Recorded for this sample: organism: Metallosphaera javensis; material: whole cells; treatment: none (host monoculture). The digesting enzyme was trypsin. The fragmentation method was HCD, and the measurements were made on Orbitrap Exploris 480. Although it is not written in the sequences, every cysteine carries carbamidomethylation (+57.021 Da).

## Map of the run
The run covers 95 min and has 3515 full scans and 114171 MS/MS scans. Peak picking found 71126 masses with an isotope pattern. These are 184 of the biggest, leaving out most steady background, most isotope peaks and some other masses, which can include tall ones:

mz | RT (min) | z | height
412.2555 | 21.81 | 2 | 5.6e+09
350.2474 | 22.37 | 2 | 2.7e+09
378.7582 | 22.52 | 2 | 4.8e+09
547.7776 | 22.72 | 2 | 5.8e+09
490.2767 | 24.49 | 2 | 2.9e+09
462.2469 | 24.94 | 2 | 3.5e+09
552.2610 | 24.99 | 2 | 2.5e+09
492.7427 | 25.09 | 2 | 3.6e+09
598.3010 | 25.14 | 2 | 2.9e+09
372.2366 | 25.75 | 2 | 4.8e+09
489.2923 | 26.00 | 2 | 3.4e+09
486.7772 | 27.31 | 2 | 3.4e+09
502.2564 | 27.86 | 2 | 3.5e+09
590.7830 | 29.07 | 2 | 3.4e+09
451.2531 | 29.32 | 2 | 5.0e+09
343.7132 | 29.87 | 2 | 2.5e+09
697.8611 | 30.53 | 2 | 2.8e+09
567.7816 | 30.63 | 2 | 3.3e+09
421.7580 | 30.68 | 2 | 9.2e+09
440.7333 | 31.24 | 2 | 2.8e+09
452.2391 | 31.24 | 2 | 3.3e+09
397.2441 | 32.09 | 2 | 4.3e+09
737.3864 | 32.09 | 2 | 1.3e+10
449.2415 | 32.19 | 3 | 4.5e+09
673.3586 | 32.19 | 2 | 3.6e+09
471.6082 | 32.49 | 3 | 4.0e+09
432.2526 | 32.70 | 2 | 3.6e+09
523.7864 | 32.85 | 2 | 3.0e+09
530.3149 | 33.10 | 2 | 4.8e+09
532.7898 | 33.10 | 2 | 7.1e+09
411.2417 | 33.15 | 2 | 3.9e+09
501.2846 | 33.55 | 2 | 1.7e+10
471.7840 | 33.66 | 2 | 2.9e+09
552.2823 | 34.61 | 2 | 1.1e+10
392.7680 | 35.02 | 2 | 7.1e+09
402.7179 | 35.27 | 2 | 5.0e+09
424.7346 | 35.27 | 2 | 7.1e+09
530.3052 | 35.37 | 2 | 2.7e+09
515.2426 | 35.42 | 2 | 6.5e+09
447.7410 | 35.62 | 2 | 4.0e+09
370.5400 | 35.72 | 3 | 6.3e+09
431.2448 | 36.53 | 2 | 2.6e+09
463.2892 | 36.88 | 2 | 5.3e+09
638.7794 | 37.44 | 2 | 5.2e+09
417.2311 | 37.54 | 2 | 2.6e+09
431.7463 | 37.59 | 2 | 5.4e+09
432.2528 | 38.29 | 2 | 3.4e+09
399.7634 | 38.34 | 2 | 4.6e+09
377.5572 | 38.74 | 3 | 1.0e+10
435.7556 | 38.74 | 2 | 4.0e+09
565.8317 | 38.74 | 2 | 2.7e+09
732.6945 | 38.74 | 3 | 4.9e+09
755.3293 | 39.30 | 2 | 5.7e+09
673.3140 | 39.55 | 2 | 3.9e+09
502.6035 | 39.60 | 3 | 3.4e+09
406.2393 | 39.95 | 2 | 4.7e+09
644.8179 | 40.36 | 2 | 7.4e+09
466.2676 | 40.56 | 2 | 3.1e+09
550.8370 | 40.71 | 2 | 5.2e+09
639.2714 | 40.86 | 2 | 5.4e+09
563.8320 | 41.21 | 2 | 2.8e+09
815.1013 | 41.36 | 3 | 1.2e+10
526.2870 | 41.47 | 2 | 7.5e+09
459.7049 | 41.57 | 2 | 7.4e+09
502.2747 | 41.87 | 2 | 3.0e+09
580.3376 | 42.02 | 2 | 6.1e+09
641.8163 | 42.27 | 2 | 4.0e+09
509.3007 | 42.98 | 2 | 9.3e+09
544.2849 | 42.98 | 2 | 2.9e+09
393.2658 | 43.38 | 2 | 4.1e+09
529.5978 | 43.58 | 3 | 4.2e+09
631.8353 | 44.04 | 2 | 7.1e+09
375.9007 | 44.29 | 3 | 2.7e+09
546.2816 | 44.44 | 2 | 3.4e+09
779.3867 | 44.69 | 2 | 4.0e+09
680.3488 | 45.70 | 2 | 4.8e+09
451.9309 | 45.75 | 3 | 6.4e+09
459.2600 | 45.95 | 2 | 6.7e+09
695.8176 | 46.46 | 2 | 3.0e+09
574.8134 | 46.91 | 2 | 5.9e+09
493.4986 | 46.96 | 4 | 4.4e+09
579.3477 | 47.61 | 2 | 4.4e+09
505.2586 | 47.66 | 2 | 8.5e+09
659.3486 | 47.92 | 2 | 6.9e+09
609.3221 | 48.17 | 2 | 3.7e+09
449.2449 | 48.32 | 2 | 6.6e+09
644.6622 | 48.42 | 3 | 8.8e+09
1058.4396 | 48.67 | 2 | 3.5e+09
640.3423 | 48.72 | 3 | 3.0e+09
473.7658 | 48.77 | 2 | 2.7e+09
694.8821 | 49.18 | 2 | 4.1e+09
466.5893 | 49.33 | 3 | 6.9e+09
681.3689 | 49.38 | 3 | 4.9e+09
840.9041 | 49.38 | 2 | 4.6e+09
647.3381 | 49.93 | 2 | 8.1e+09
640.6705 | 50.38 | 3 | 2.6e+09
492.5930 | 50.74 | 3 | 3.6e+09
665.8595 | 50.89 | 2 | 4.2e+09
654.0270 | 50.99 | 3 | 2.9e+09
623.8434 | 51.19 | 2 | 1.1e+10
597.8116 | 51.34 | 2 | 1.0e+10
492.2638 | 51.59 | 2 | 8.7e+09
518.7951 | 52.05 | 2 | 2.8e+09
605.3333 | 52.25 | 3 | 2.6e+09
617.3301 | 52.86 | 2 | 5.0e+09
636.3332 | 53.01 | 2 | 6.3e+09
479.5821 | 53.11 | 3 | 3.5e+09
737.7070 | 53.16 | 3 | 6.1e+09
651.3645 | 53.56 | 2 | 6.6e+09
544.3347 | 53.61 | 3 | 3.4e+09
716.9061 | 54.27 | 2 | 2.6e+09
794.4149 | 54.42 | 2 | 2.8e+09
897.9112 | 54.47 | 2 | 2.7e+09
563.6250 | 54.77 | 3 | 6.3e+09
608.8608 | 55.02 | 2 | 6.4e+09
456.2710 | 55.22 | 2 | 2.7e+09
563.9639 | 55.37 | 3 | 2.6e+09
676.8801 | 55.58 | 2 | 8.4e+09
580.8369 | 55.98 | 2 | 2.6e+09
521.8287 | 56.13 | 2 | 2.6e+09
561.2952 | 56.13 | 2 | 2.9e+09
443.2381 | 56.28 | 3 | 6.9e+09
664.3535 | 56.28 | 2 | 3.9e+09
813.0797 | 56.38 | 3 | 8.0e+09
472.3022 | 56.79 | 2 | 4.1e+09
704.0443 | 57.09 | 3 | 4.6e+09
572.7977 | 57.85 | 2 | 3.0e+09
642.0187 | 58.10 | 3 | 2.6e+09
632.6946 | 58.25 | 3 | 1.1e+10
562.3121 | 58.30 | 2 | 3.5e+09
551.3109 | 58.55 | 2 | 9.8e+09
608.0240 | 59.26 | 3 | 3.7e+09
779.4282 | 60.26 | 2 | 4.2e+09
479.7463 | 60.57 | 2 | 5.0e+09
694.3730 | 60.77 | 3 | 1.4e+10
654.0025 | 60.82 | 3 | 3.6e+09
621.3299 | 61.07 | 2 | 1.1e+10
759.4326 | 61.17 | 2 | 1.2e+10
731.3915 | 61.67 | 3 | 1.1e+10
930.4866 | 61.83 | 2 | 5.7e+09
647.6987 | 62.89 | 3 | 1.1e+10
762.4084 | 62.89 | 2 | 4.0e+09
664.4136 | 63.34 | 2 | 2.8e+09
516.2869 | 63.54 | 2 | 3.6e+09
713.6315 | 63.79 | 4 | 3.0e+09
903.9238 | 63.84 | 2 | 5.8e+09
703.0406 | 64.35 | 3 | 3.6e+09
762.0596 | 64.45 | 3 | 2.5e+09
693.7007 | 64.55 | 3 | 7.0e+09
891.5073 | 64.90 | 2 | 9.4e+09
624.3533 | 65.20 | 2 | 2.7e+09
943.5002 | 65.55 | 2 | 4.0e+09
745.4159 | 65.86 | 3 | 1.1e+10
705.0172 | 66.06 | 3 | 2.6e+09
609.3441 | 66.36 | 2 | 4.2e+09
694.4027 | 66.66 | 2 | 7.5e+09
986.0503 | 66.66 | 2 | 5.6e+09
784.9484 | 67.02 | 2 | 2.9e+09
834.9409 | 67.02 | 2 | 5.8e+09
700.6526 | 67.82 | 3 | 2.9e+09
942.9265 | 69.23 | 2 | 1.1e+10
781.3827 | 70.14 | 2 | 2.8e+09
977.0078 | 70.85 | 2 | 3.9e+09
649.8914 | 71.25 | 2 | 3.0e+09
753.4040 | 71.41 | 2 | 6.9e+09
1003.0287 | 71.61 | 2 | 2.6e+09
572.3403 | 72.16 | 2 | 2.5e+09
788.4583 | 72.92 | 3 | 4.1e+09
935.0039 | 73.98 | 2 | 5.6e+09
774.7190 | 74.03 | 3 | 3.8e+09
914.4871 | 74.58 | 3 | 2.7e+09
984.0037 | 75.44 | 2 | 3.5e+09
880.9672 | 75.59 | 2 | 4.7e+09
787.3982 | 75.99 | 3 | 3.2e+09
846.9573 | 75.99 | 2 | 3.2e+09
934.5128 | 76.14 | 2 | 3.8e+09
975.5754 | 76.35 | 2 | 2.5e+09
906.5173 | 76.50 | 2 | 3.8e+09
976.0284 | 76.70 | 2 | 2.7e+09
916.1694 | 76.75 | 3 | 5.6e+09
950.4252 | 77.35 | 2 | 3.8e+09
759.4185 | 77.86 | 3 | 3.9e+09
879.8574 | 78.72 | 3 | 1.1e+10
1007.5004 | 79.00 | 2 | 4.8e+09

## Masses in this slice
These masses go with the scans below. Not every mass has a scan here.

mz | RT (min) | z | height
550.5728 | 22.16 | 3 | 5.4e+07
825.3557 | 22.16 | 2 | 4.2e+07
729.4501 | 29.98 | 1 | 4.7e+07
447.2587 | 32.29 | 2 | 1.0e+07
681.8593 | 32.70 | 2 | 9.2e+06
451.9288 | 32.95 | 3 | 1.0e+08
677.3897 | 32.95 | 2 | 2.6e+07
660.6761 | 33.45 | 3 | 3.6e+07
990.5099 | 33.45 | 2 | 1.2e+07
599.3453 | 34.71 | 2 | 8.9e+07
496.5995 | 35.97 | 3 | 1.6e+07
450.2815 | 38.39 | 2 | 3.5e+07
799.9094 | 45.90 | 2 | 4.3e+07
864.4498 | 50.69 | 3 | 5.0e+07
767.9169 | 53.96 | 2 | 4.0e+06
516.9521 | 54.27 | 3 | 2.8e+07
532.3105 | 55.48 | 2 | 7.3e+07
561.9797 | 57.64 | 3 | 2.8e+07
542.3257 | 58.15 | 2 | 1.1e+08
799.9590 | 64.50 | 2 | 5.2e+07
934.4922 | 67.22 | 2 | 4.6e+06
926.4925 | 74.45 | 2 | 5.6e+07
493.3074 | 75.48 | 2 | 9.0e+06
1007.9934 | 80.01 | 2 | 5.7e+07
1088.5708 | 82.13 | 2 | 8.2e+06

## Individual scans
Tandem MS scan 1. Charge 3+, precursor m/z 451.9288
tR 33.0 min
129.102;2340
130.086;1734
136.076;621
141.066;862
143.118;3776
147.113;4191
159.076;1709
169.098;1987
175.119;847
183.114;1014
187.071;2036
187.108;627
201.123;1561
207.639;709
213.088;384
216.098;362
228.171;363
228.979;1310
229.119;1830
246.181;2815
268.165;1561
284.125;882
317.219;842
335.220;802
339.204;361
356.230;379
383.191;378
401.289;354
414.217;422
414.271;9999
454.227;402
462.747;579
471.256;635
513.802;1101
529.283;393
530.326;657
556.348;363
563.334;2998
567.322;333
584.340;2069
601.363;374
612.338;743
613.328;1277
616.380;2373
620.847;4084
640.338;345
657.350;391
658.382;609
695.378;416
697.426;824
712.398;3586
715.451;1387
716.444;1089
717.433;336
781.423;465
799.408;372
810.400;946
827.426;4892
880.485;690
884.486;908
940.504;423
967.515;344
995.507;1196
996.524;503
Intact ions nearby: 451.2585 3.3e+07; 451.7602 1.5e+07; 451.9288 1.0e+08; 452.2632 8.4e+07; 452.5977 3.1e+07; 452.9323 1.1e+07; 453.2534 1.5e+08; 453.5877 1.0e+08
Fragment annotation: y1+ +K 147.113 | y2+ +V 246.181 | y3+ +A 317.219 | y4+ +P 414.271 | y4++ 207.639 | y6+ +QD 657.350 | y8+ +NL 884.486 | y9++ +K[Methyl] 513.802 | y10++ +V 563.334 | y11++ +D 620.847 | b2+ +ID 229.119 | b5+ +VK[Methyl]N 584.340 | b6+ +L 697.426 | b8+ +QD 940.504 | y1-H2O+ 129.102 | y1-NH3+ 130.086 | y2-H2O+ 228.171 | y6-NH3+ 640.338 | y11-NH3++ 612.338 | a2+ 201.123 | a5+ 556.348 | internal PA 169.098 | internal DP 213.088 | internal PAV 268.165 | internal DPA 284.125 | internal VK[Methyl]N 356.230 | internal DPAV 383.191 | internal LQDP 454.227 | internal DVK[Methyl]N 471.256
Peptide candidates:
1. IDVK[Methyl]NLQDPAVK: high

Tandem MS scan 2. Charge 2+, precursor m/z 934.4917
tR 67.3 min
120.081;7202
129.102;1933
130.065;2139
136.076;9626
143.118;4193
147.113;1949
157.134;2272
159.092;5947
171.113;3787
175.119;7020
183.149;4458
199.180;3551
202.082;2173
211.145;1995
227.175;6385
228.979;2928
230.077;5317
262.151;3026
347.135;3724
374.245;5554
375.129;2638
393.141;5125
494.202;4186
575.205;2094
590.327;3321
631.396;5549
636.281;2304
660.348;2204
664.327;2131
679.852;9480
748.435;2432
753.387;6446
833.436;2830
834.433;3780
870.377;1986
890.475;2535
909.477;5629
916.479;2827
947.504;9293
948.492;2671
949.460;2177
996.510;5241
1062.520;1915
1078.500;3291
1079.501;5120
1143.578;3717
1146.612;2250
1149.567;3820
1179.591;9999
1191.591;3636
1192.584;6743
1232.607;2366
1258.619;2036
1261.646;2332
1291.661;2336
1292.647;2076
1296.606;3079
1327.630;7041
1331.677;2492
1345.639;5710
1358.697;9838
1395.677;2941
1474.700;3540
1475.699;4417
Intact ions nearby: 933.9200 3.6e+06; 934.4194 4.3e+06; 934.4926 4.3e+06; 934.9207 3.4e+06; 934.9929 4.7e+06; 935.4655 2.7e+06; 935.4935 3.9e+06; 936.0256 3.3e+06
Fragment annotation: y1+ +K 147.113 | y9+ 947.504 | y10+ +D 1062.520 | y11+ +S 1149.567 | y12+ +M[Oxidation] 1296.606 | y13+ +V 1395.677 | b2+ +LL 227.175 | b3+ +F 374.245 | b11+ 1192.584 | y1-H2O+ 129.102 | y8-NH3+ 833.436 | y12-CH4SO+ 1232.607 | y13-CH4SO+ 1331.677 | a2+ 199.180 | immonium F 120.081
Peptide candidates:
1. LLFVVM[Oxidation]SDPSSLSESIK: very high

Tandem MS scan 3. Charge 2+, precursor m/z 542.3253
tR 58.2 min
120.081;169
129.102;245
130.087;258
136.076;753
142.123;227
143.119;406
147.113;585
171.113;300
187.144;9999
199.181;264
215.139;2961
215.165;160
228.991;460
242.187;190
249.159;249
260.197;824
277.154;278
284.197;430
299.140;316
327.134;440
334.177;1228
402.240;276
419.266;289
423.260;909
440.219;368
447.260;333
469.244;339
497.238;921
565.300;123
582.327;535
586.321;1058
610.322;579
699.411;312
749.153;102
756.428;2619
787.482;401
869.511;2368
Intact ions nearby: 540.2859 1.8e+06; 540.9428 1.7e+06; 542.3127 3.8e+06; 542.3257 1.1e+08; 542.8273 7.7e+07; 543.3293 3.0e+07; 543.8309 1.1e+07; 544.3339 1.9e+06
Fragment annotation: y1+ +K 147.113 | y2+ +L 260.197 | y3+ +Y 423.260 | y4+ +Y 586.321 | y5+ +I 699.411 | y6+ +G 756.428 | y7+ +I 869.511 | b2+ +TL 215.139 | y1-H2O+ 129.102 | y1-NH3+ 130.087 | y2-H2O+ 242.187 | a2+ 187.144 | internal IG-CO 143.119 | internal IG 171.113 | internal IY-CO 249.159 | internal IY 277.154 | internal LIG 284.197 | internal YY-CO 299.140 | internal YY 327.134 | internal GIY 334.177 | internal IYY 440.219 | internal IGIY 447.260 | internal GIYY 497.238 | immonium Y 136.076
Peptide candidates:
1. TLIGIYYLK: very high

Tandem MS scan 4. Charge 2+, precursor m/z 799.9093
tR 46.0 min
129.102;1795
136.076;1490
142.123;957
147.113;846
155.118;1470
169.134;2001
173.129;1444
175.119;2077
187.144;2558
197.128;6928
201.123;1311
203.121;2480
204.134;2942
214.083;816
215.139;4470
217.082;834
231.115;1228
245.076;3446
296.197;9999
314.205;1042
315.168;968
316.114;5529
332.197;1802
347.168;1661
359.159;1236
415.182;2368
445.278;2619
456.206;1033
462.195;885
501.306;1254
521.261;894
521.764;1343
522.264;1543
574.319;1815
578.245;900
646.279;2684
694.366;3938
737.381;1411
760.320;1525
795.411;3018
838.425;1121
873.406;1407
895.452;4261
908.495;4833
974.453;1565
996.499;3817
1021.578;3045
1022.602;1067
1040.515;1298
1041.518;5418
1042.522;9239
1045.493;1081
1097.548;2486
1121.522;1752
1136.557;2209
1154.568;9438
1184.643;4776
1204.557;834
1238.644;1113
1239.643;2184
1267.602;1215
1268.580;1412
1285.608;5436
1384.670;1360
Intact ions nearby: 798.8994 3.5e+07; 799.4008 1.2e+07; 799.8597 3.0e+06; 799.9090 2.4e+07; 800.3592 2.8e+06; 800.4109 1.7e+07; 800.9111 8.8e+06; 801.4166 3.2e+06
Fragment annotation: y1+ +R 175.119 | y6+ 694.366 | y7+ +T 795.411 | y8+ +L 908.495 | y9+ +I 1021.578 | y10+ +Y 1184.643 | b2+ +DE 245.076 | b3+ +A 316.114 | b4+ +V 415.182 | b5+ +Y 578.245 | a2+ 217.082 | immonium Y 136.076
Peptide candidates:
1. DEAVYILTPHGVER: very high

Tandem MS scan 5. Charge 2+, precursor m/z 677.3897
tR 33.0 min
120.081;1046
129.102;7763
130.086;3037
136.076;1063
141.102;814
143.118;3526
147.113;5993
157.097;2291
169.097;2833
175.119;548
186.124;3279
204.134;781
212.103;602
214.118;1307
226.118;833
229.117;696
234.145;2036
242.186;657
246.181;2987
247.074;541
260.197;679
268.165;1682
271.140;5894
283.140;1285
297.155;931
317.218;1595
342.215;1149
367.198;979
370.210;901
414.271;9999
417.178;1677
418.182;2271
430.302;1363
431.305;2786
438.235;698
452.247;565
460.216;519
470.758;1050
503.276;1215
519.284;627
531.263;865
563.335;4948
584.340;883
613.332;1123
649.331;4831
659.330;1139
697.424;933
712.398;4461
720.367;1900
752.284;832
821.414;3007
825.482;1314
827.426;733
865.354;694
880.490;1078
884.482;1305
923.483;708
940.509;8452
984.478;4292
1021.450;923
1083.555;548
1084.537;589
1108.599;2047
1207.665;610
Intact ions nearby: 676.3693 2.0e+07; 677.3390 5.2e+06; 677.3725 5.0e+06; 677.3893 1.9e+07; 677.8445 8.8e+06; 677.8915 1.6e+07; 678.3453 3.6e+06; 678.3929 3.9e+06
Same neutral mass as scan 1, in a different charge state and at about the same time. The peaks in common include scan 1's b6+, b8+, y1+, y2+, y3+, y4+, y8+ and y10++.
Fragment annotation: y1+ +K 147.113 | y2+ +V 246.181 | y3+ +A 317.218 | y4+ +P 414.271 | y8+ 884.482 | y10++ +VK[Methyl] 563.335 | b2+ +ID 229.117 | b5+ +VK[Methyl]N 584.340 | b6+ +L 697.424 | b7+ +Q 825.482 | b8+ +D 940.509 | b8++ 470.758 | b9++ +P 519.284 | b10+ +A 1108.599 | b11+ +V 1207.665 | y1-H2O+ 129.102 | y1-NH3+ 130.086 | b8-NH3+ 923.483 | internal PAV 268.165
Peptide candidates:
1. IDVK[Methyl]NLQDPAVK: high

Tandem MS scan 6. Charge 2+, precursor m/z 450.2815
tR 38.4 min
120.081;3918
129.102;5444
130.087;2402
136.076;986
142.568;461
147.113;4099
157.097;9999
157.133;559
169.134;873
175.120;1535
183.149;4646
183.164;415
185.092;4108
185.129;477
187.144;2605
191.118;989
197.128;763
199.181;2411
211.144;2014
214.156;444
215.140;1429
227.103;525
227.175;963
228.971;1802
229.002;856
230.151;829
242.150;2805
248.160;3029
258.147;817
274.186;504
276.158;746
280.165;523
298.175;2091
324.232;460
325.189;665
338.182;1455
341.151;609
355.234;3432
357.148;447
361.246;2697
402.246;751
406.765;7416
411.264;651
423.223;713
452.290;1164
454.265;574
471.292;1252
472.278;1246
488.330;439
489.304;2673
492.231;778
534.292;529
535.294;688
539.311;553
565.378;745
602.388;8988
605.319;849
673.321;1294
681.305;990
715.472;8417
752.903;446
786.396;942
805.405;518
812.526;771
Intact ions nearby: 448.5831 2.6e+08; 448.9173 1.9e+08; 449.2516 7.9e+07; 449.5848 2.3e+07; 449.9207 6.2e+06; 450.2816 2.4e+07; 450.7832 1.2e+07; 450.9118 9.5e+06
Fragment annotation: y1+ +K 147.113 | y2+ +T 248.160 | y3+ +L 361.246 | y4+ +Q 489.304 | y5+ +L 602.388 | y6+ +L 715.472 | y7+ +P 812.526 | y7++ 406.765 | b2+ +SP 185.092 | b3+ +L 298.175 | b4+ +L 411.264 | y1-H2O+ 129.102 | y1-NH3+ 130.087 | y2-H2O+ 230.151 | y4-H2O+ 471.292 | y4-NH3+ 472.278 | b3-H2O+ 280.165 | a2+ 157.097 | internal PL-CO 183.149 | internal LT-CO 187.144 | internal LT-H2O 197.128 | internal LL-CO 199.181 | internal PL 211.144 | internal LQ-CO 214.156 | internal LT 215.140 | internal LL 227.175 | internal LQ 242.150 | internal LLQ 355.234 | internal PLLQ 452.290
Peptide candidates:
1. SPLLQLTK: very high

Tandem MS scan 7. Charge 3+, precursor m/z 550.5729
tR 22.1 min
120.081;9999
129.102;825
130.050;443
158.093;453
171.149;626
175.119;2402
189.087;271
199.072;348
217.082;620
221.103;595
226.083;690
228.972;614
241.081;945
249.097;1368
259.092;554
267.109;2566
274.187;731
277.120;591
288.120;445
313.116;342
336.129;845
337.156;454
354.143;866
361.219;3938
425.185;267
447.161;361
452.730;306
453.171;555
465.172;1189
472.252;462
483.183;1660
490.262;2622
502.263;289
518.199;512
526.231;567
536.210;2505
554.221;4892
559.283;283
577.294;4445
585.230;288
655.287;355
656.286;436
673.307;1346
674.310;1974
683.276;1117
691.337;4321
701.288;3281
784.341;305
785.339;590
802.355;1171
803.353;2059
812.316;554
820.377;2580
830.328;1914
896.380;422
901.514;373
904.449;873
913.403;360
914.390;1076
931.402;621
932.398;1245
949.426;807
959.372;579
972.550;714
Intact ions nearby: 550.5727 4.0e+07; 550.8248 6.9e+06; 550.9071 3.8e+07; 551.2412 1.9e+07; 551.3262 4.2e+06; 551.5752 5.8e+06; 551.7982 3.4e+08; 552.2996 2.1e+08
Fragment annotation: y1+ +R 175.119 | y2+ +V 274.187 | y3+ +S 361.219 | y4+ +E 490.262 | y5+ +S 577.294 | y6+ +N 691.337 | y7+ +E 820.377 | y8+ +E 949.426 | b2+ +Q[Deamidated]H 267.109 | b3+ +S 354.143 | b4+ +E 483.183 | b5+ +A 554.221 | b6+ +F 701.288 | b7+ +E 830.328 | b8+ +E 959.372 | y1-NH3+ 158.093 | y4-H2O+ 472.252 | y5-H2O+ 559.283 | y6-NH3+ 674.310 | y7-NH3+ 803.353 | y8-H2O+ 931.402 | y8-NH3+ 932.398 | b2-H2O+ 249.097 | b3-H2O+ 336.129 | b4-H2O+ 465.172 | b5-H2O+ 536.210 | b6-H2O+ 683.276 | b7-H2O+ 812.316 | internal SE-CO 189.087 | internal SE-H2O 199.072 | internal SE 217.082 | internal EE-H2O 241.081 | internal EE 259.092 | internal FE 277.120 | internal SEA 288.120 | immonium F 120.081
Peptide candidates:
1. Q[Deamidated]HSEAFEENSESVR: very high

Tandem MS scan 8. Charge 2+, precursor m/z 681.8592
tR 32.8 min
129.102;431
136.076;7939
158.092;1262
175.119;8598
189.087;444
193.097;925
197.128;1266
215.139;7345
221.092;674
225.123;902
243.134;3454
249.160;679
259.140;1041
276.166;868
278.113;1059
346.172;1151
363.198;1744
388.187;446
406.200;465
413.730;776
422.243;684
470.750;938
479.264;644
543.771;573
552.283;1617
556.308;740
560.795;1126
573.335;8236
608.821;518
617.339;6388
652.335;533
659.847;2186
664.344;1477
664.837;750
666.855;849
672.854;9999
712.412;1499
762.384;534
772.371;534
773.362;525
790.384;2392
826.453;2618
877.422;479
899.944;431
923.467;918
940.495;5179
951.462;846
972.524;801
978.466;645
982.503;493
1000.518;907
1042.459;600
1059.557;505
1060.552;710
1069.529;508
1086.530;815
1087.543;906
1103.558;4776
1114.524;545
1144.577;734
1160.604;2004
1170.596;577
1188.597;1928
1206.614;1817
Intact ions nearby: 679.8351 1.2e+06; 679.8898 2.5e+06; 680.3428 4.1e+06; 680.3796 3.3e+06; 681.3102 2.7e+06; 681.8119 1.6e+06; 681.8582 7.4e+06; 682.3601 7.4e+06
Fragment annotation: y1+ +R 175.119 | y2+ +T 276.166 | y3+ +S 363.198 | y5+ +PI 573.335 | y7++ +NR 422.243 | y8++ +N 479.264 | y9++ +Y 560.795 | y10++ +L 617.339 | b2+ +EL 243.134 | b3+ +Y 406.200 | b6+ +NNR 790.384 | b8+ +PI 1000.518 | b9+ +S 1087.543 | b10+ +T 1188.597 | y1-NH3+ 158.092 | y2-NH3+ 259.140 | y3-NH3+ 346.172 | y5-NH3+ 556.308 | y6-NH3+ 712.412 | y7-NH3+ 826.453 | y7-NH3++ 413.730 | y8-NH3+ 940.495 | y8-NH3++ 470.750 | y9-NH3+ 1103.558 | y9-NH3++ 552.283 | y10-NH3++ 608.821 | b2-H2O+ 225.123 | b3-H2O+ 388.187 | b6-H2O+ 772.371 | b6-NH3+ 773.362 | b8-H2O+ 982.503 | b10-H2O+ 1170.596 | a2+ 215.139 | a6+ 762.384 | a8+ 972.524 | a9+ 1059.557 | a10+ 1160.604 | precursor-H2O++ 672.854 | internal ST 189.087 | internal YN 278.113 | immonium Y 136.076
Peptide candidates:
1. ELYNNRPISTR: very high

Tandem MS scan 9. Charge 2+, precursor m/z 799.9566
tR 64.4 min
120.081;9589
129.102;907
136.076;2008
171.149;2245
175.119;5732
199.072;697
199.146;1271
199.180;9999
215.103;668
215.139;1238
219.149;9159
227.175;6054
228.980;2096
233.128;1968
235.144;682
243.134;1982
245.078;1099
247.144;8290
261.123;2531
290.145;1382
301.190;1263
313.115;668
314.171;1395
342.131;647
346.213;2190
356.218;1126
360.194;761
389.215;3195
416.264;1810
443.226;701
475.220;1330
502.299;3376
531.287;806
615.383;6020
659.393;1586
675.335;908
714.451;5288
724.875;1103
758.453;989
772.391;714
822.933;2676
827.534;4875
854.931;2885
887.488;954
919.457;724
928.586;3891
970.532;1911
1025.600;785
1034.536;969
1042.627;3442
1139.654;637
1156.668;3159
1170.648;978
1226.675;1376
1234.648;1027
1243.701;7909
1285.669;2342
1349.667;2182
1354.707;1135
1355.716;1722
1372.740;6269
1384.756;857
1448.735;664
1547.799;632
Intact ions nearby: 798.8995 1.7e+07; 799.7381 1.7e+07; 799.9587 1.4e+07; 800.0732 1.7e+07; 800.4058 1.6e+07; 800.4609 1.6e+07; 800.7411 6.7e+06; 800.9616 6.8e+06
Fragment annotation: none made
Peptide candidates: unassigned

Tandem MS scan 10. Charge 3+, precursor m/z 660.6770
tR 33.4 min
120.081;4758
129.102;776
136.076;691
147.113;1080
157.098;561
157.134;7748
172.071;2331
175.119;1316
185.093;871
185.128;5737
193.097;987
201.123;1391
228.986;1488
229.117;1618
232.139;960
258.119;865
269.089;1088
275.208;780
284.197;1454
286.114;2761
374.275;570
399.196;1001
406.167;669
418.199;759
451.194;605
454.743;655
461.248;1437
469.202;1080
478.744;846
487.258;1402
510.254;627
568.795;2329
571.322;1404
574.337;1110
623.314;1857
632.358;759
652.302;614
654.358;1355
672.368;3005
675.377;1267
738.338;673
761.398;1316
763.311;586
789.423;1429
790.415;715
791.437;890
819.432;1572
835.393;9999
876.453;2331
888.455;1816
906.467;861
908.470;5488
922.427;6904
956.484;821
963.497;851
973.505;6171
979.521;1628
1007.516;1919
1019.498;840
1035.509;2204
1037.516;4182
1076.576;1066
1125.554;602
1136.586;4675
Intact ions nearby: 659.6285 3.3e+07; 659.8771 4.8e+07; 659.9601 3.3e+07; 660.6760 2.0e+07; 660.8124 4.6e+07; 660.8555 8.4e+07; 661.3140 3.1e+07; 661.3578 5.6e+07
Fragment annotation: y1+ +R 175.119 | y4+ +SQA 461.248 | y5+ +L 574.337 | y6+ +T 675.377 | y7+ +N 789.423 | y8+ +S 876.453 | y9+ +P 973.505 | y9++ 487.258 | b6+ 672.368 | b7+ +F 819.432 | b8+ +S 906.467 | b9+ +T 1007.516 | y9-NH3+ 956.484 | y9-NH3++ 478.744 | b2-NH3++ 120.081 | b6-H2O+ 654.358 | b8-H2O+ 888.455 | a7+ 791.437 | a9+ 979.521
Peptide candidates:
1. RVISESFSTPSNTLSQAR: very high
Further peaks fit a co-eluting peptide: NGNLSPDEYVGR/2 at m/z 660.81, with b2+ 172.071 | y2+ 232.139 | b3+ 286.114 | b4+ 399.196 | y5+ 623.314 | y6+ 738.338 | y7+ 835.393 | y8+ 922.427 | y9+ 1035.509

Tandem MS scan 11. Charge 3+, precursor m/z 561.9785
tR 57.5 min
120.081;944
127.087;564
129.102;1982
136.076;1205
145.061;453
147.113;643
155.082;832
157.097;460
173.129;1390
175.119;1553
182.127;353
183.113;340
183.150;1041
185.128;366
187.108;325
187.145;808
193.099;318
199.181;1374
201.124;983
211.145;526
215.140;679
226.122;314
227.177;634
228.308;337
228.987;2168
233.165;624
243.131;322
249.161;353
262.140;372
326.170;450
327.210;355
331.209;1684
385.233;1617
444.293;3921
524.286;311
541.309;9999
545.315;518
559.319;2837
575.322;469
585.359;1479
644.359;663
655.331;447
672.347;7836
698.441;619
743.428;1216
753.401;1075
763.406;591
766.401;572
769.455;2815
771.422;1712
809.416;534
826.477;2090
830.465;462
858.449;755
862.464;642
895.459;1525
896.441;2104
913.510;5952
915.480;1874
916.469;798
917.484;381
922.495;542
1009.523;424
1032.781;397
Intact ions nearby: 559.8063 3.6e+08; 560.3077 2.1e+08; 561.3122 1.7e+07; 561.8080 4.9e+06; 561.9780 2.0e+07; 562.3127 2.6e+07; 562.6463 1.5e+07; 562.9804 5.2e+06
Fragment annotation: y1+ +R 175.119 | y3+ +GV 331.209 | y4+ +I 444.293 | y5+ +D 559.319 | y7+ +PL 769.455 | y7++ 385.233 | y8+ +G 826.477 | y9+ +S 913.510 | b3+ +RLG 327.210 | b5+ +VD 541.309 | b6+ +M 672.347 | b7+ +V 771.422 | b8+ +S 858.449 | b9+ +G 915.480 | b2-NH3++ 127.087 | b5-NH3+ 524.286 | b7-H2O+ 753.401 | a6+ 644.359 | a7+ 743.428 | internal GV-CO 129.102 | internal SG 145.061 | internal GP 155.082 | internal GV 157.097 | internal PL-CO 183.150 | internal VS 187.108 | internal PL 211.145 | internal PLD 326.170
Peptide candidates:
1. RLGVDMVSGPLDIGVR: very high

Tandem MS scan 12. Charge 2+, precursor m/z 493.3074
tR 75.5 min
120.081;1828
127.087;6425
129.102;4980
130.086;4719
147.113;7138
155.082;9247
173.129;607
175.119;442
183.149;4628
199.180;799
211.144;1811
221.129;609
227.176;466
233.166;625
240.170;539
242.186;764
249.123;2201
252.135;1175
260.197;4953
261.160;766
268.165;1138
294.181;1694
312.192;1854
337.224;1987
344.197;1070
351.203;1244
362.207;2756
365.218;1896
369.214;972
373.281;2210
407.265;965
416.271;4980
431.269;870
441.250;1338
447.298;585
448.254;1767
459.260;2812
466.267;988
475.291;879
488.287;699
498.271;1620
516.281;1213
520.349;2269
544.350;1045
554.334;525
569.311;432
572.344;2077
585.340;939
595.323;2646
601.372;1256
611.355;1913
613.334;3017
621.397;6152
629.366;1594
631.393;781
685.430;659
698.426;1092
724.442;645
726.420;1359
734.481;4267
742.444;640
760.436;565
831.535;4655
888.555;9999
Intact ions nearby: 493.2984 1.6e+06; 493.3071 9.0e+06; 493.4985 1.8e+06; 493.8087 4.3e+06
Fragment annotation: y1+ +K 147.113 | y2+ +L 260.197 | y3+ +I 373.281 | y4+ +F 520.349 | y5+ +T 621.397 | y6+ +L 734.481 | y7+ +P 831.535 | y7++ 416.271 | y8+ +G 888.555 | b2+ +PG 155.082 | b3+ +P 252.135 | b4+ +L 365.218 | b5+ +T 466.267 | b6+ +F 613.334 | b7+ +I 726.420 | y1-H2O+ 129.102 | y1-NH3+ 130.086 | y2-H2O+ 242.186 | y7-H2O++ 407.265 | b5-H2O+ 448.254 | b6-H2O+ 595.323 | a2+ 127.087 | a4+ 337.224 | a6+ 585.340 | a7+ 698.426 | internal PL-CO 183.149 | internal IL-CO 199.180 | internal PL 211.144 | internal TF-CO 221.129 | internal IL 227.176 | internal FI-CO 233.166 | internal TF 249.123 | internal FI 261.160 | internal GPL 268.165 | internal PLT-H2O 294.181 | internal PLT 312.192 | internal LTF-H2O 344.197 | internal LTF 362.207 | internal GPLT 369.214 | internal PLTF 459.260 | internal LTFI 475.291 | internal PLTFI 572.344 | internal PLTFIL 685.430 | immonium F 120.081
Peptide candidates:
1. PGPLTFILK: very high

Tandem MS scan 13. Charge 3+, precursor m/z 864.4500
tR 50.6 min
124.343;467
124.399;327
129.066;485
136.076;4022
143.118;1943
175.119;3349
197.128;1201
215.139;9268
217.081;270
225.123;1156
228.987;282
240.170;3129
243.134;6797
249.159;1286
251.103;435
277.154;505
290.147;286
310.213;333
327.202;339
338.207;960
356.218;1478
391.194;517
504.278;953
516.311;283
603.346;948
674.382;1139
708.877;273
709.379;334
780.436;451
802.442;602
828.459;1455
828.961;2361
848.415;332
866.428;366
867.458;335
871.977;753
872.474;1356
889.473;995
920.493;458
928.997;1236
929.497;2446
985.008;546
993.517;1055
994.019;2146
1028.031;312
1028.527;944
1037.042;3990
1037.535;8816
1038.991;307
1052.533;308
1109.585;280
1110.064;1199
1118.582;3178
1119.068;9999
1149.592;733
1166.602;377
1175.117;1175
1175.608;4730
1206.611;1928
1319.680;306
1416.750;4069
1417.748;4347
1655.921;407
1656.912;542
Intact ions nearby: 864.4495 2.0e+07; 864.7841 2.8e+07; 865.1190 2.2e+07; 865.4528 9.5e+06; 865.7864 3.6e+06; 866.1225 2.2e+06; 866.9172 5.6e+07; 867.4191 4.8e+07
Fragment annotation: y1+ +R 175.119 | y2+ +D 290.147 | y15+ 1655.921 | y15++ 828.459 | y16++ +S 871.977 | y17++ +N 928.997 | y18++ +E 993.517 | y19++ +S 1037.042 | y21++ +IY 1175.117 | b2+ +EI 243.134 | b3+ +I 356.218 | y17-NH3++ 920.493 | y18-NH3++ 985.008 | y19-H2O++ 1028.031 | y19-NH3++ 1028.527 | y20-NH3++ 1110.064 | y21-NH3++ 1166.602 | b2-H2O+ 225.123 | b3-H2O+ 338.207 | a2+ 215.139 | internal SE 217.081 | internal IY-CO 249.159 | internal YS 251.103 | internal IY 277.154 | immonium Y 136.076 | y15++ iso1 828.961 | y16++ iso1 872.474 | y17++ iso1 929.497 | y18++ iso1 994.019 | y19++ iso1 1037.535 | y15+ iso1 1656.912
Peptide candidates:
1. EIIYSENSPKPIGP[Oxidation]YSQAVLVDR: very low
2. EIIYSENSPKP[Oxidation]IGPYSQAVLVDR: very low
3. EIIYSENSP[Oxidation]KPIGPYSQAVLVDR: very low
Positional isomers that this scan does not fully resolve.

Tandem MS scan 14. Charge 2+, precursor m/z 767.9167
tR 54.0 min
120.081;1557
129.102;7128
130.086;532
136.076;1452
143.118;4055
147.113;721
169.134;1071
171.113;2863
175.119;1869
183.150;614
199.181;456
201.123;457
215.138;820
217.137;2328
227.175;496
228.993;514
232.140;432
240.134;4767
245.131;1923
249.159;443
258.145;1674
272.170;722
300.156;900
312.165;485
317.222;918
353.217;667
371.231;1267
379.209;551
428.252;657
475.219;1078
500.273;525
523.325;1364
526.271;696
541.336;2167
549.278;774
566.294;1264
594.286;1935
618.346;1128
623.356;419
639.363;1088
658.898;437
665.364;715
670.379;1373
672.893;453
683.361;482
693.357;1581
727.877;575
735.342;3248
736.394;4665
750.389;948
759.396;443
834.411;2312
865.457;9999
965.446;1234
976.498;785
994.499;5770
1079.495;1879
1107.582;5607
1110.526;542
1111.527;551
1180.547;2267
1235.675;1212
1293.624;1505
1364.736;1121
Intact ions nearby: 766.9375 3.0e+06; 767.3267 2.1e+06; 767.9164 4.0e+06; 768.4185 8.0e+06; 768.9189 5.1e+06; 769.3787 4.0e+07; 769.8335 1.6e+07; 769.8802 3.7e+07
Fragment annotation: y1+ +R 175.119 | y2+ +G 232.140 | y3+ +F 379.209 | y4+ +F 526.271 | y5+ +L 639.363 | y7+ +PE 865.457 | y8+ +E 994.499 | y9+ +L 1107.582 | y10+ +K 1235.675 | y10++ 618.346 | y11+ +E 1364.736 | b2+ +AV 171.113 | b3+ +E 300.156 | b4+ +K 428.252 | b5+ +L 541.336 | b6+ +E 670.379 | y8-H2O+ 976.498 | b5-H2O+ 523.325 | a2+ 143.118 | precursor-NH3++ 759.396 | internal EK-H2O 240.134 | internal EK 258.145 | internal EKL-H2O 353.217 | internal EKL 371.231 | internal EKLE 500.273 | immonium F 120.081
Peptide candidates:
1. AVEKLEPELFFGR: very high

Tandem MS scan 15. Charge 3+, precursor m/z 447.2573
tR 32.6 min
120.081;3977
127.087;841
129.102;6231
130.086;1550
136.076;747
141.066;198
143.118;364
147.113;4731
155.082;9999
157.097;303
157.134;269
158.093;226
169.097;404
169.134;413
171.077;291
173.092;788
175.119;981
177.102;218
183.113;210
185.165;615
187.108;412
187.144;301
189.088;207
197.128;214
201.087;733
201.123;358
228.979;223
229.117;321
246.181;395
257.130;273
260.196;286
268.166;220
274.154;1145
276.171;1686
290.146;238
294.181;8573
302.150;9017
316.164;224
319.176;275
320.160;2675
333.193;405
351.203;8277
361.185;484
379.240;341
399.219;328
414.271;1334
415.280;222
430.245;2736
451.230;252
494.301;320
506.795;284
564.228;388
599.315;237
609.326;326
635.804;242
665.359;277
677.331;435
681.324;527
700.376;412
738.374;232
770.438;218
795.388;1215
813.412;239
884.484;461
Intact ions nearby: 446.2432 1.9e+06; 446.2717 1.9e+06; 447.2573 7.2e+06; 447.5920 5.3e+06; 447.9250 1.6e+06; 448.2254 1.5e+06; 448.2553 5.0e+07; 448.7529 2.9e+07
Relative to scan 1, the neutral mass is about 14.01 Da lighter. Recurring here: scan 1's b2+, y1+, y2+, y4+ and y8+. Shifted by that mass, divided by the ion's charge: that scan's y9++ to 506.795.
Fragment annotation: y1+ +K 147.113 | y2+ +V 246.181 | y4+ +PA 414.271 | y7+ +LQD 770.438 | y8+ +N 884.484 | y9++ +K 506.795 | b2+ +ID 229.117 | y1-H2O+ 129.102 | y1-NH3+ 130.086 | a2+ 201.123
Peptide candidates:
1. IDVKNLQDPAVK: high

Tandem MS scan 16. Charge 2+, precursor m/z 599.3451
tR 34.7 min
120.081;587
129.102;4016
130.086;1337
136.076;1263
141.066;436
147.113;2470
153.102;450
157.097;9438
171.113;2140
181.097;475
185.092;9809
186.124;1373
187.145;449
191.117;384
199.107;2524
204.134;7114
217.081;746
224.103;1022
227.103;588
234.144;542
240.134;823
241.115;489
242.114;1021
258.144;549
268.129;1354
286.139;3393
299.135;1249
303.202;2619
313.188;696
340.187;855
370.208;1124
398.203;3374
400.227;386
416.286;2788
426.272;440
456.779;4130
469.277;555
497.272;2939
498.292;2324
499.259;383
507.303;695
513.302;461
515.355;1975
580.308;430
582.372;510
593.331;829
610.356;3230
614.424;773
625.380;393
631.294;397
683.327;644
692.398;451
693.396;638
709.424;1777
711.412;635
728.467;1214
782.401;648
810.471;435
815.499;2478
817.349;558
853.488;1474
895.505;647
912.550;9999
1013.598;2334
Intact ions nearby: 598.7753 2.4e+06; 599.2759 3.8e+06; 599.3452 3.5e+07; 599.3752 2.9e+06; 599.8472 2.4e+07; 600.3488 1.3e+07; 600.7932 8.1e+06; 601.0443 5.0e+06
Fragment annotation: y1+ +K 147.113 | y2+ +G 204.134 | y3+ +V 303.202 | y4+ +L 416.286 | y5+ +V 515.355 | y6+ +V 614.424 | y7+ +N 728.467 | y8+ +S 815.499 | y9+ +P 912.550 | y9++ 456.779 | y10+ +T 1013.598 | y10++ 507.303 | b2+ +SP 185.092 | b3+ +T 286.139 | b8+ 782.401 | y1-H2O+ 129.102 | y1-NH3+ 130.086 | y2-H2O+ 186.124 | y10-H2O++ 498.292 | b3-H2O+ 268.129 | a2+ 157.097 | a3+ 258.144 | internal PT-CO 171.113 | internal PT-H2O 181.097 | internal PT 199.107 | internal PSN 299.135 | internal NVV 313.188 | internal PSNV 398.203 | internal NVVL 426.272 | internal PSNVV 497.272 | internal PSNVVL 610.356
Peptide candidates:
1. SPTPSNVVLVGK: very high

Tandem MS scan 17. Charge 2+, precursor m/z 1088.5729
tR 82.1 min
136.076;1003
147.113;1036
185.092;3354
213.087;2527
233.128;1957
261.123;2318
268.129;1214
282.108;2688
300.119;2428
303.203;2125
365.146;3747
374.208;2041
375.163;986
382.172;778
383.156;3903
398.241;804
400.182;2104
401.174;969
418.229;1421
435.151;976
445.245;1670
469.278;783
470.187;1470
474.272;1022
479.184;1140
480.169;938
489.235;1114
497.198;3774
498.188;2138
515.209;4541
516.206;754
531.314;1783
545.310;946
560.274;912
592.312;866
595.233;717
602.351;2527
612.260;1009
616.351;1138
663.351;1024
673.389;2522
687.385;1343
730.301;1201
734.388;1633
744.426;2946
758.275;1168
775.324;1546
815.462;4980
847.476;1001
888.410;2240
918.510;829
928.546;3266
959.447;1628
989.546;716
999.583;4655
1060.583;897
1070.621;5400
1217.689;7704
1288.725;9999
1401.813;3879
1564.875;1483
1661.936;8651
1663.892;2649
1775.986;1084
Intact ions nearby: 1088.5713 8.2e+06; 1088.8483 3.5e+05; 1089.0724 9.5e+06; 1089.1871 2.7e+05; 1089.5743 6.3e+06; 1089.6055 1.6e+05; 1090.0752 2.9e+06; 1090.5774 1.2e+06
Fragment annotation: y1+ +K 147.113 | y3+ +GV 303.203 | y4+ +D 418.229 | y5+ +L 531.314 | y6+ +A 602.351 | y7+ +A 673.389 | y8+ +A 744.426 | y9+ +A 815.462 | y10+ +I 928.546 | y11+ +A 999.583 | y12+ +A 1070.621 | y13+ +F 1217.689 | y14+ +A 1288.725 | y15+ +L 1401.813 | y16+ +Y 1564.875 | y17+ +P 1661.936 | b2+ +DP 213.087 | b3+ +S 300.119 | b5+ +TN 515.209 | b6+ +P 612.260 | b7+ +Y 775.324 | b8+ +L 888.410 | b9+ +A 959.447 | b3-H2O+ 282.108 | b4-H2O+ 383.156 | b5-H2O+ 497.198 | b5-NH3+ 498.188 | b6-NH3+ 595.233 | a2+ 185.092 | internal PY-CO 233.128 | internal PY 261.123 | internal PYL 374.208 | internal NPY 375.163 | internal PSTN 400.182 | internal PYLA 445.245 | internal PYLAF 592.312 | internal PYLAFA 663.351 | immonium Y 136.076
Peptide candidates:
1. DPSTNPYLAFAAIAAAALDGVK: very high

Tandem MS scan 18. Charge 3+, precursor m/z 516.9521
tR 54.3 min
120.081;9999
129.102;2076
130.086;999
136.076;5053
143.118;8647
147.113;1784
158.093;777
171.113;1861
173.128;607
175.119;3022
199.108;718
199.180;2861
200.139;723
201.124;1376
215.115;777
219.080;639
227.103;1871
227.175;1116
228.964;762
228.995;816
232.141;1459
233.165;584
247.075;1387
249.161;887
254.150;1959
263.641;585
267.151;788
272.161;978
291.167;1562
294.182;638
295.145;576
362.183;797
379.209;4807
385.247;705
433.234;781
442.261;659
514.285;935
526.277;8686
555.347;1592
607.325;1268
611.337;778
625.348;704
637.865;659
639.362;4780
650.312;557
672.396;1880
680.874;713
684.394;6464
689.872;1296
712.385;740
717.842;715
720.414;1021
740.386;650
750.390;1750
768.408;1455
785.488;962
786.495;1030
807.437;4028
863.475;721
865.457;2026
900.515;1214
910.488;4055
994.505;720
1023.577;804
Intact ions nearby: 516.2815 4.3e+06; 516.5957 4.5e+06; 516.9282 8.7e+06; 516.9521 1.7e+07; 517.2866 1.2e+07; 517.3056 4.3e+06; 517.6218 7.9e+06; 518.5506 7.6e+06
Compared with scan 14, the neutral mass is about 14.02 Da heavier. The peaks in common include scan 14's b2+, y1+, y2+, y3+, y4+, y5+, y7+ and y8+. Moved by the same mass, divided by the ion's charge: that scan's b4+ to 442.261, b5+ to 555.347, b6+ to 684.394, y10++ to 625.348.
Fragment annotation: y1+ +R 175.119 | y2+ +G 232.141 | y3+ +F 379.209 | y4+ +F 526.277 | y4++ 263.641 | y5+ +L 639.362 | y6+ +E 768.408 | y7+ +P 865.457 | y7++ 433.234 | y8+ +E 994.505 | y10++ +K[Methyl]L 625.348 | y11++ +E 689.872 | b2+ +AV 171.113 | b4+ +EK[Methyl] 442.261 | b5+ +L 555.347 | b6+ +E 684.394 | b8+ +PE 910.488 | b9+ +L 1023.577 | y1-NH3+ 158.093 | y2-NH3+ 215.115 | y3-NH3+ 362.183 | y6-H2O+ 750.390 | y11-H2O++ 680.874 | a2+ 143.118 | a3+ 272.161 | internal EP-CO 199.108 | internal EP 227.103 | internal FF-CO 267.151 | internal FF 295.145 | internal EK[Methyl]L 385.247 | internal EK[Methyl]LE 514.285 | immonium F 120.081
Peptide candidates:
1. AVEK[Methyl]LEPELFFGR: high

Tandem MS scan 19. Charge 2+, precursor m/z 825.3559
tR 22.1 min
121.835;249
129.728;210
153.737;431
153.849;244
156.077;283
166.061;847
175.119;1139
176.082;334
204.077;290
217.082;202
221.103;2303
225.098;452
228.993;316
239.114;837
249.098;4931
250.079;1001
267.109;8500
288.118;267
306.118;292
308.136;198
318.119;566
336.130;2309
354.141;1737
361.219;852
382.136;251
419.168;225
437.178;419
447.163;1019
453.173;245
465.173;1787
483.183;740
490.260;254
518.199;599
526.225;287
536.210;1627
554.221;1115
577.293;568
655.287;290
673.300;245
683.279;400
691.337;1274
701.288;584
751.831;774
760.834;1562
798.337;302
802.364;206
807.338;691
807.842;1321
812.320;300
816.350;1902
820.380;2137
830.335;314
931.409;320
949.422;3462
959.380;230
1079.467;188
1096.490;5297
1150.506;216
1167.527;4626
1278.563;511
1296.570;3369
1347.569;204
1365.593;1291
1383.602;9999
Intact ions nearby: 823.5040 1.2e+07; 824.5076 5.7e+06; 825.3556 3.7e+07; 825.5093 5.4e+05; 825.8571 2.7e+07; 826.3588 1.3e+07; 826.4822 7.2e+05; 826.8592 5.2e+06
The same neutral mass as scan 7, in a different charge state and at about the same time. Shared peaks include scan 7's b8+, y1+, y3+, y4+, y5+, y6+, y7+ and y8+.
Fragment annotation: y1+ +R 175.119 | y3+ +SV 361.219 | y4+ +E 490.260 | y5+ +S 577.293 | y6+ +N 691.337 | y7+ +E 820.380 | y8+ +E 949.422 | y9+ +F 1096.490 | y10+ +A 1167.527 | y11+ +E 1296.570 | y12+ +S 1383.602 | y13++ +H 760.834 | b2+ +Q[Deamidated]H 267.109 | b3+ +S 354.141 | b4+ +E 483.183 | b5+ +A 554.221 | b6+ +F 701.288 | b7+ +E 830.335 | b8+ +E 959.380 | y7-H2O+ 802.364 | y8-H2O+ 931.409 | y9-NH3+ 1079.467 | y10-NH3+ 1150.506 | y11-H2O+ 1278.563 | y12-H2O+ 1365.593 | y13-H2O++ 751.831 | b2-H2O+ 249.098 | b2-NH3+ 250.079 | b3-H2O+ 336.130 | b4-H2O+ 465.173 | b5-H2O+ 536.210 | b6-H2O+ 683.279 | b7-H2O+ 812.320 | a2+ 239.114 | a5+ 526.225 | precursor-H2O++ 816.350 | internal SE 217.082 | internal HS 225.098 | internal SEA 288.118
Peptide candidates:
1. Q[Deamidated]HSEAFEENSESVR: very high

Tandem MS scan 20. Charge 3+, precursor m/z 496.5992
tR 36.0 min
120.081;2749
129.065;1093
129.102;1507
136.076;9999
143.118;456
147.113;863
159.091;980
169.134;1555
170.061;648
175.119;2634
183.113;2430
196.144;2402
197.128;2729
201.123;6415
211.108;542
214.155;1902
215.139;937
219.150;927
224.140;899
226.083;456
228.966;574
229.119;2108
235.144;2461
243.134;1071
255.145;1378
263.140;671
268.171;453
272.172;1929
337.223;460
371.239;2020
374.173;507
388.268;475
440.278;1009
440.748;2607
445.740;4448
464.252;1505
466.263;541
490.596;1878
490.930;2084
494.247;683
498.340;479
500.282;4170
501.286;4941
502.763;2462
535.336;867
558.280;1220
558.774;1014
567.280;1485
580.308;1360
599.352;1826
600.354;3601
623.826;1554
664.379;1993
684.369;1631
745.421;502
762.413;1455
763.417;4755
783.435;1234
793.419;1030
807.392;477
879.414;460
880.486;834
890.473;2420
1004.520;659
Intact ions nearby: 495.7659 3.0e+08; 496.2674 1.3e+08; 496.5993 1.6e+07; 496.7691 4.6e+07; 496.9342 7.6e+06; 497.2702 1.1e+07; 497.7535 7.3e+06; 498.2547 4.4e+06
Fragment annotation: y1+ +R 175.119 | y3+ +AK[Methyl] 388.268 | y4+ +F 535.336 | y4++ 268.171 | y5+ +E 664.379 | y6+ +E 793.419 | y7+ +P 890.473 | y7++ 445.740 | y8+ +N 1004.520 | y8++ 502.763 | y9++ +E 567.280 | y10++ +L 623.826 | y3-NH3+ 371.239 | y8-NH3++ 494.247 | y9-H2O++ 558.280 | y9-NH3++ 558.774 | b2-H2O+ 224.140 | b3-H2O+ 337.223 | b4-H2O+ 466.263 | b5-H2O+ 580.308 | b7-NH3+ 807.392 | a2+ 214.155 | precursor-H2O+++ 490.596 | precursor-NH3+++ 490.930 | immonium F 120.081
Peptide candidates:
1. QILENPEEFAK[Methyl]R: high

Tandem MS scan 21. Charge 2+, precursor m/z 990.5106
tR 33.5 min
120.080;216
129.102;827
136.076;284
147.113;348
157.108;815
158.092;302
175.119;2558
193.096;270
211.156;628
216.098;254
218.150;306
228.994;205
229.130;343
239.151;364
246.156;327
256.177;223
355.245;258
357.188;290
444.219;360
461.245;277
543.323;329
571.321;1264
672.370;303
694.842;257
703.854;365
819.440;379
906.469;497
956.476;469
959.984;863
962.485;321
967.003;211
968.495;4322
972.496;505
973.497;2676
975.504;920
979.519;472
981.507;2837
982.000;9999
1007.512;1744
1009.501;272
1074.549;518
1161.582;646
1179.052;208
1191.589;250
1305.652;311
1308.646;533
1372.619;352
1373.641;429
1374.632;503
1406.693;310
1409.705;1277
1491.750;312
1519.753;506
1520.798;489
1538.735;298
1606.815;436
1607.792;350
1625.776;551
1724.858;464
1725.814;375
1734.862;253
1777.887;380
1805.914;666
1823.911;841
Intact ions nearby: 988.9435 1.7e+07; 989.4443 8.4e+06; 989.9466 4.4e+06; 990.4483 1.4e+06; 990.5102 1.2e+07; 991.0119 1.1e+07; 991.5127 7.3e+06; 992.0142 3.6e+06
Same neutral mass as scan 10, in a different charge state and at about the same time. The peaks in common include that scan's b6+, b7+, b8+, b9+, y1+, y4+ and y9+.
Fragment annotation: y1+ +R 175.119 | y2+ +A 246.156 | y4+ +SQ 461.245 | y9+ 973.497 | y10+ +T 1074.549 | y11+ +S 1161.582 | y12+ +F 1308.646 | y16+ 1724.858 | y17+ +V 1823.911 | b2+ +RV 256.177 | b6+ 672.370 | b7+ +F 819.440 | b8+ +S 906.469 | b9+ +T 1007.512 | b11+ +PS 1191.589 | b12+ +N 1305.652 | b13+ +T 1406.693 | b13++ 703.854 | b14+ +L 1519.753 | b15+ +S 1606.815 | b16+ +Q 1734.862 | b17+ +A 1805.914 | y1-H2O+ 157.108 | y1-NH3+ 158.092 | y2-NH3+ 229.130 | y3-NH3+ 357.188 | y4-NH3+ 444.219 | y9-NH3+ 956.476 | b2-NH3+ 239.151 | b13-H2O++ 694.842 | a9+ 979.519 | precursor-H2O++ 981.507 | precursor-NH3++ 982.000 | internal NT 216.098 | immonium F 120.080
Peptide candidates:
1. RVISESFSTPSNTLSQAR: very high

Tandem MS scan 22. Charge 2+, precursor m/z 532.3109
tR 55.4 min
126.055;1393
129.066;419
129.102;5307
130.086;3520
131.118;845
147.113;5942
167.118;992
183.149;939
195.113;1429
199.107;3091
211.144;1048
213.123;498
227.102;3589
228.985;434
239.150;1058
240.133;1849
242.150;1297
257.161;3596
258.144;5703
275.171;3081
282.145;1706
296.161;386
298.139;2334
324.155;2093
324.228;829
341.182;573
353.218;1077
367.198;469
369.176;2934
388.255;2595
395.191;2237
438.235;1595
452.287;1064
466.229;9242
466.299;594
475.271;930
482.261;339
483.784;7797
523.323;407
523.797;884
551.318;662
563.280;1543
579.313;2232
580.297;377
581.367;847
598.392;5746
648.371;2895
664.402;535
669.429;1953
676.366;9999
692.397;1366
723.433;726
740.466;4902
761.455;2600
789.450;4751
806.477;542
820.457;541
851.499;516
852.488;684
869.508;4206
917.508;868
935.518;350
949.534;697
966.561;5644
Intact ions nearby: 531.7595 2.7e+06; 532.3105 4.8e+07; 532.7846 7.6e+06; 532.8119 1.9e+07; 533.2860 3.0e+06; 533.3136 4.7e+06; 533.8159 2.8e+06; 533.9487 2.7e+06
Fragment annotation: y1+ +K 147.113 | y2+ +Q 275.171 | y3+ +L 388.255 | y5+ +PI 598.392 | y6+ +A 669.429 | y7+ +A 740.466 | y8+ +E 869.508 | y9+ +P 966.561 | y9++ 483.784 | b2+ +PP 195.113 | b3+ +E 324.155 | b4+ +A 395.191 | b5+ +A 466.229 | b6+ +P 563.280 | b7+ +I 676.366 | b8+ +L 789.450 | b9+ +Q 917.508 | y1-H2O+ 129.102 | y1-NH3+ 130.086 | y2-H2O+ 257.161 | y2-NH3+ 258.144 | y5-NH3+ 581.367 | y7-NH3+ 723.433 | y8-H2O+ 851.499 | y8-NH3+ 852.488 | y9-NH3+ 949.534 | y9-NH3++ 475.271 | a2+ 167.118 | a3+ 296.161 | a4+ 367.198 | a5+ 438.235 | a7+ 648.371 | a8+ 761.455 | precursor-NH3++ 523.797 | internal PI-CO 183.149 | internal PE-CO 199.107 | internal PI 211.144 | internal PE 227.102 | internal AAP 240.133 | internal LQ 242.150 | internal PEA 298.139 | internal PIL 324.228 | internal AAPI 353.218 | internal PEAA 369.176 | internal PILQ 452.287 | internal PEAAPI 579.313
Peptide candidates:
1. PPEAAPILQK: very high

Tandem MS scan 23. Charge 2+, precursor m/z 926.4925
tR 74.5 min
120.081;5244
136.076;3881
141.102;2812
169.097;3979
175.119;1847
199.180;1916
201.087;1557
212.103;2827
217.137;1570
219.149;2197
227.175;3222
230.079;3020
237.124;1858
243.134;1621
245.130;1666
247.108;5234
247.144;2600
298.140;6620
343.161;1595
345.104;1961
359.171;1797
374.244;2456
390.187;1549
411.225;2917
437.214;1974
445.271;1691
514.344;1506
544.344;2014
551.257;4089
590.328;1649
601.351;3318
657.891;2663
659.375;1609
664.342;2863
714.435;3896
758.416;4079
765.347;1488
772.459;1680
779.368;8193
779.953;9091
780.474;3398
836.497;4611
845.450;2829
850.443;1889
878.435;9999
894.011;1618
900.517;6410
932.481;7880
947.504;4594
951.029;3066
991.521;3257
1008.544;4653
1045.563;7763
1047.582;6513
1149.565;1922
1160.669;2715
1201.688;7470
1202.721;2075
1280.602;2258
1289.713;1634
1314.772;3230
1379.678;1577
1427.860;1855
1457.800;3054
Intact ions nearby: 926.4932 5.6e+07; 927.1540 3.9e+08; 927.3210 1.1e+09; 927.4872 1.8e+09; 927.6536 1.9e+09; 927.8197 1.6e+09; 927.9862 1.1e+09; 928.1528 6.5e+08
Compared with scan 2, the neutral mass is about 16.00 Da lighter. The peaks in common include scan 2's b2+, b3+, y9+ and y11+. Moved by the same mass: scan 2's y12+ to 1280.602, y13+ to 1379.678.
Fragment annotation: y9+ 947.504 | y11+ +SD 1149.565 | y12+ +M 1280.602 | y13+ +V 1379.678 | b2+ +LL 227.175 | b3+ +F 374.244 | a2+ 199.180 | immonium F 120.081
Peptide candidates:
1. LLFVVMSDPSSLSESIK: high
Further peaks fit a co-eluting peptide: YTEPAELFGALDVNALK/2 at m/z 925.98, with y5+ 544.344 | y6+ 659.375 | y7+ 772.459 | y9+ 900.517 | y10+ 1047.582 | y11+ 1160.669 | y12+ 1289.713 | y14+ 1457.800

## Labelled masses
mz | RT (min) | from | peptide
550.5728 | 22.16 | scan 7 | Q[Deamidated]HSEAFEENSESVR
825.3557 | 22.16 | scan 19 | Q[Deamidated]HSEAFEENSESVR
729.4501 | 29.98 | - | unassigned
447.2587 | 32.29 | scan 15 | IDVKNLQDPAVK
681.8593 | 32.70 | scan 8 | ELYNNRPISTR
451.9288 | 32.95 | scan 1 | IDVK[Methyl]NLQDPAVK
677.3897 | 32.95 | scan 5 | IDVK[Methyl]NLQDPAVK
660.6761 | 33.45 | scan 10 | RVISESFSTPSNTLSQAR
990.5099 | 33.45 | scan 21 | RVISESFSTPSNTLSQAR
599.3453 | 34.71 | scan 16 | SPTPSNVVLVGK
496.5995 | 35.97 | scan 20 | QILENPEEFAK[Methyl]R
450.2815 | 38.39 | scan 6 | SPLLQLTK
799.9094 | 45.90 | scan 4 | DEAVYILTPHGVER
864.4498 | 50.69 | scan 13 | EIIYSENSPKPIGP[Oxidation]YSQAVLVDR (only a guess)
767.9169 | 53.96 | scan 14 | AVEKLEPELFFGR
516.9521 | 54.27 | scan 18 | AVEK[Methyl]LEPELFFGR
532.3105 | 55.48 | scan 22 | PPEAAPILQK
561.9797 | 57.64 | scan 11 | RLGVDMVSGPLDIGVR
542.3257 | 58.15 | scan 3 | TLIGIYYLK
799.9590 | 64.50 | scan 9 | unassigned
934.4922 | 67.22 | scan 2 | LLFVVM[Oxidation]SDPSSLSESIK
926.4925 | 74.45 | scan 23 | LLFVVMSDPSSLSESIK
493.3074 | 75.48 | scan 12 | PGPLTFILK
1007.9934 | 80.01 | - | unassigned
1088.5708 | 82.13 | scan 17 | DPSTNPYLAFAAIAAAALDGVK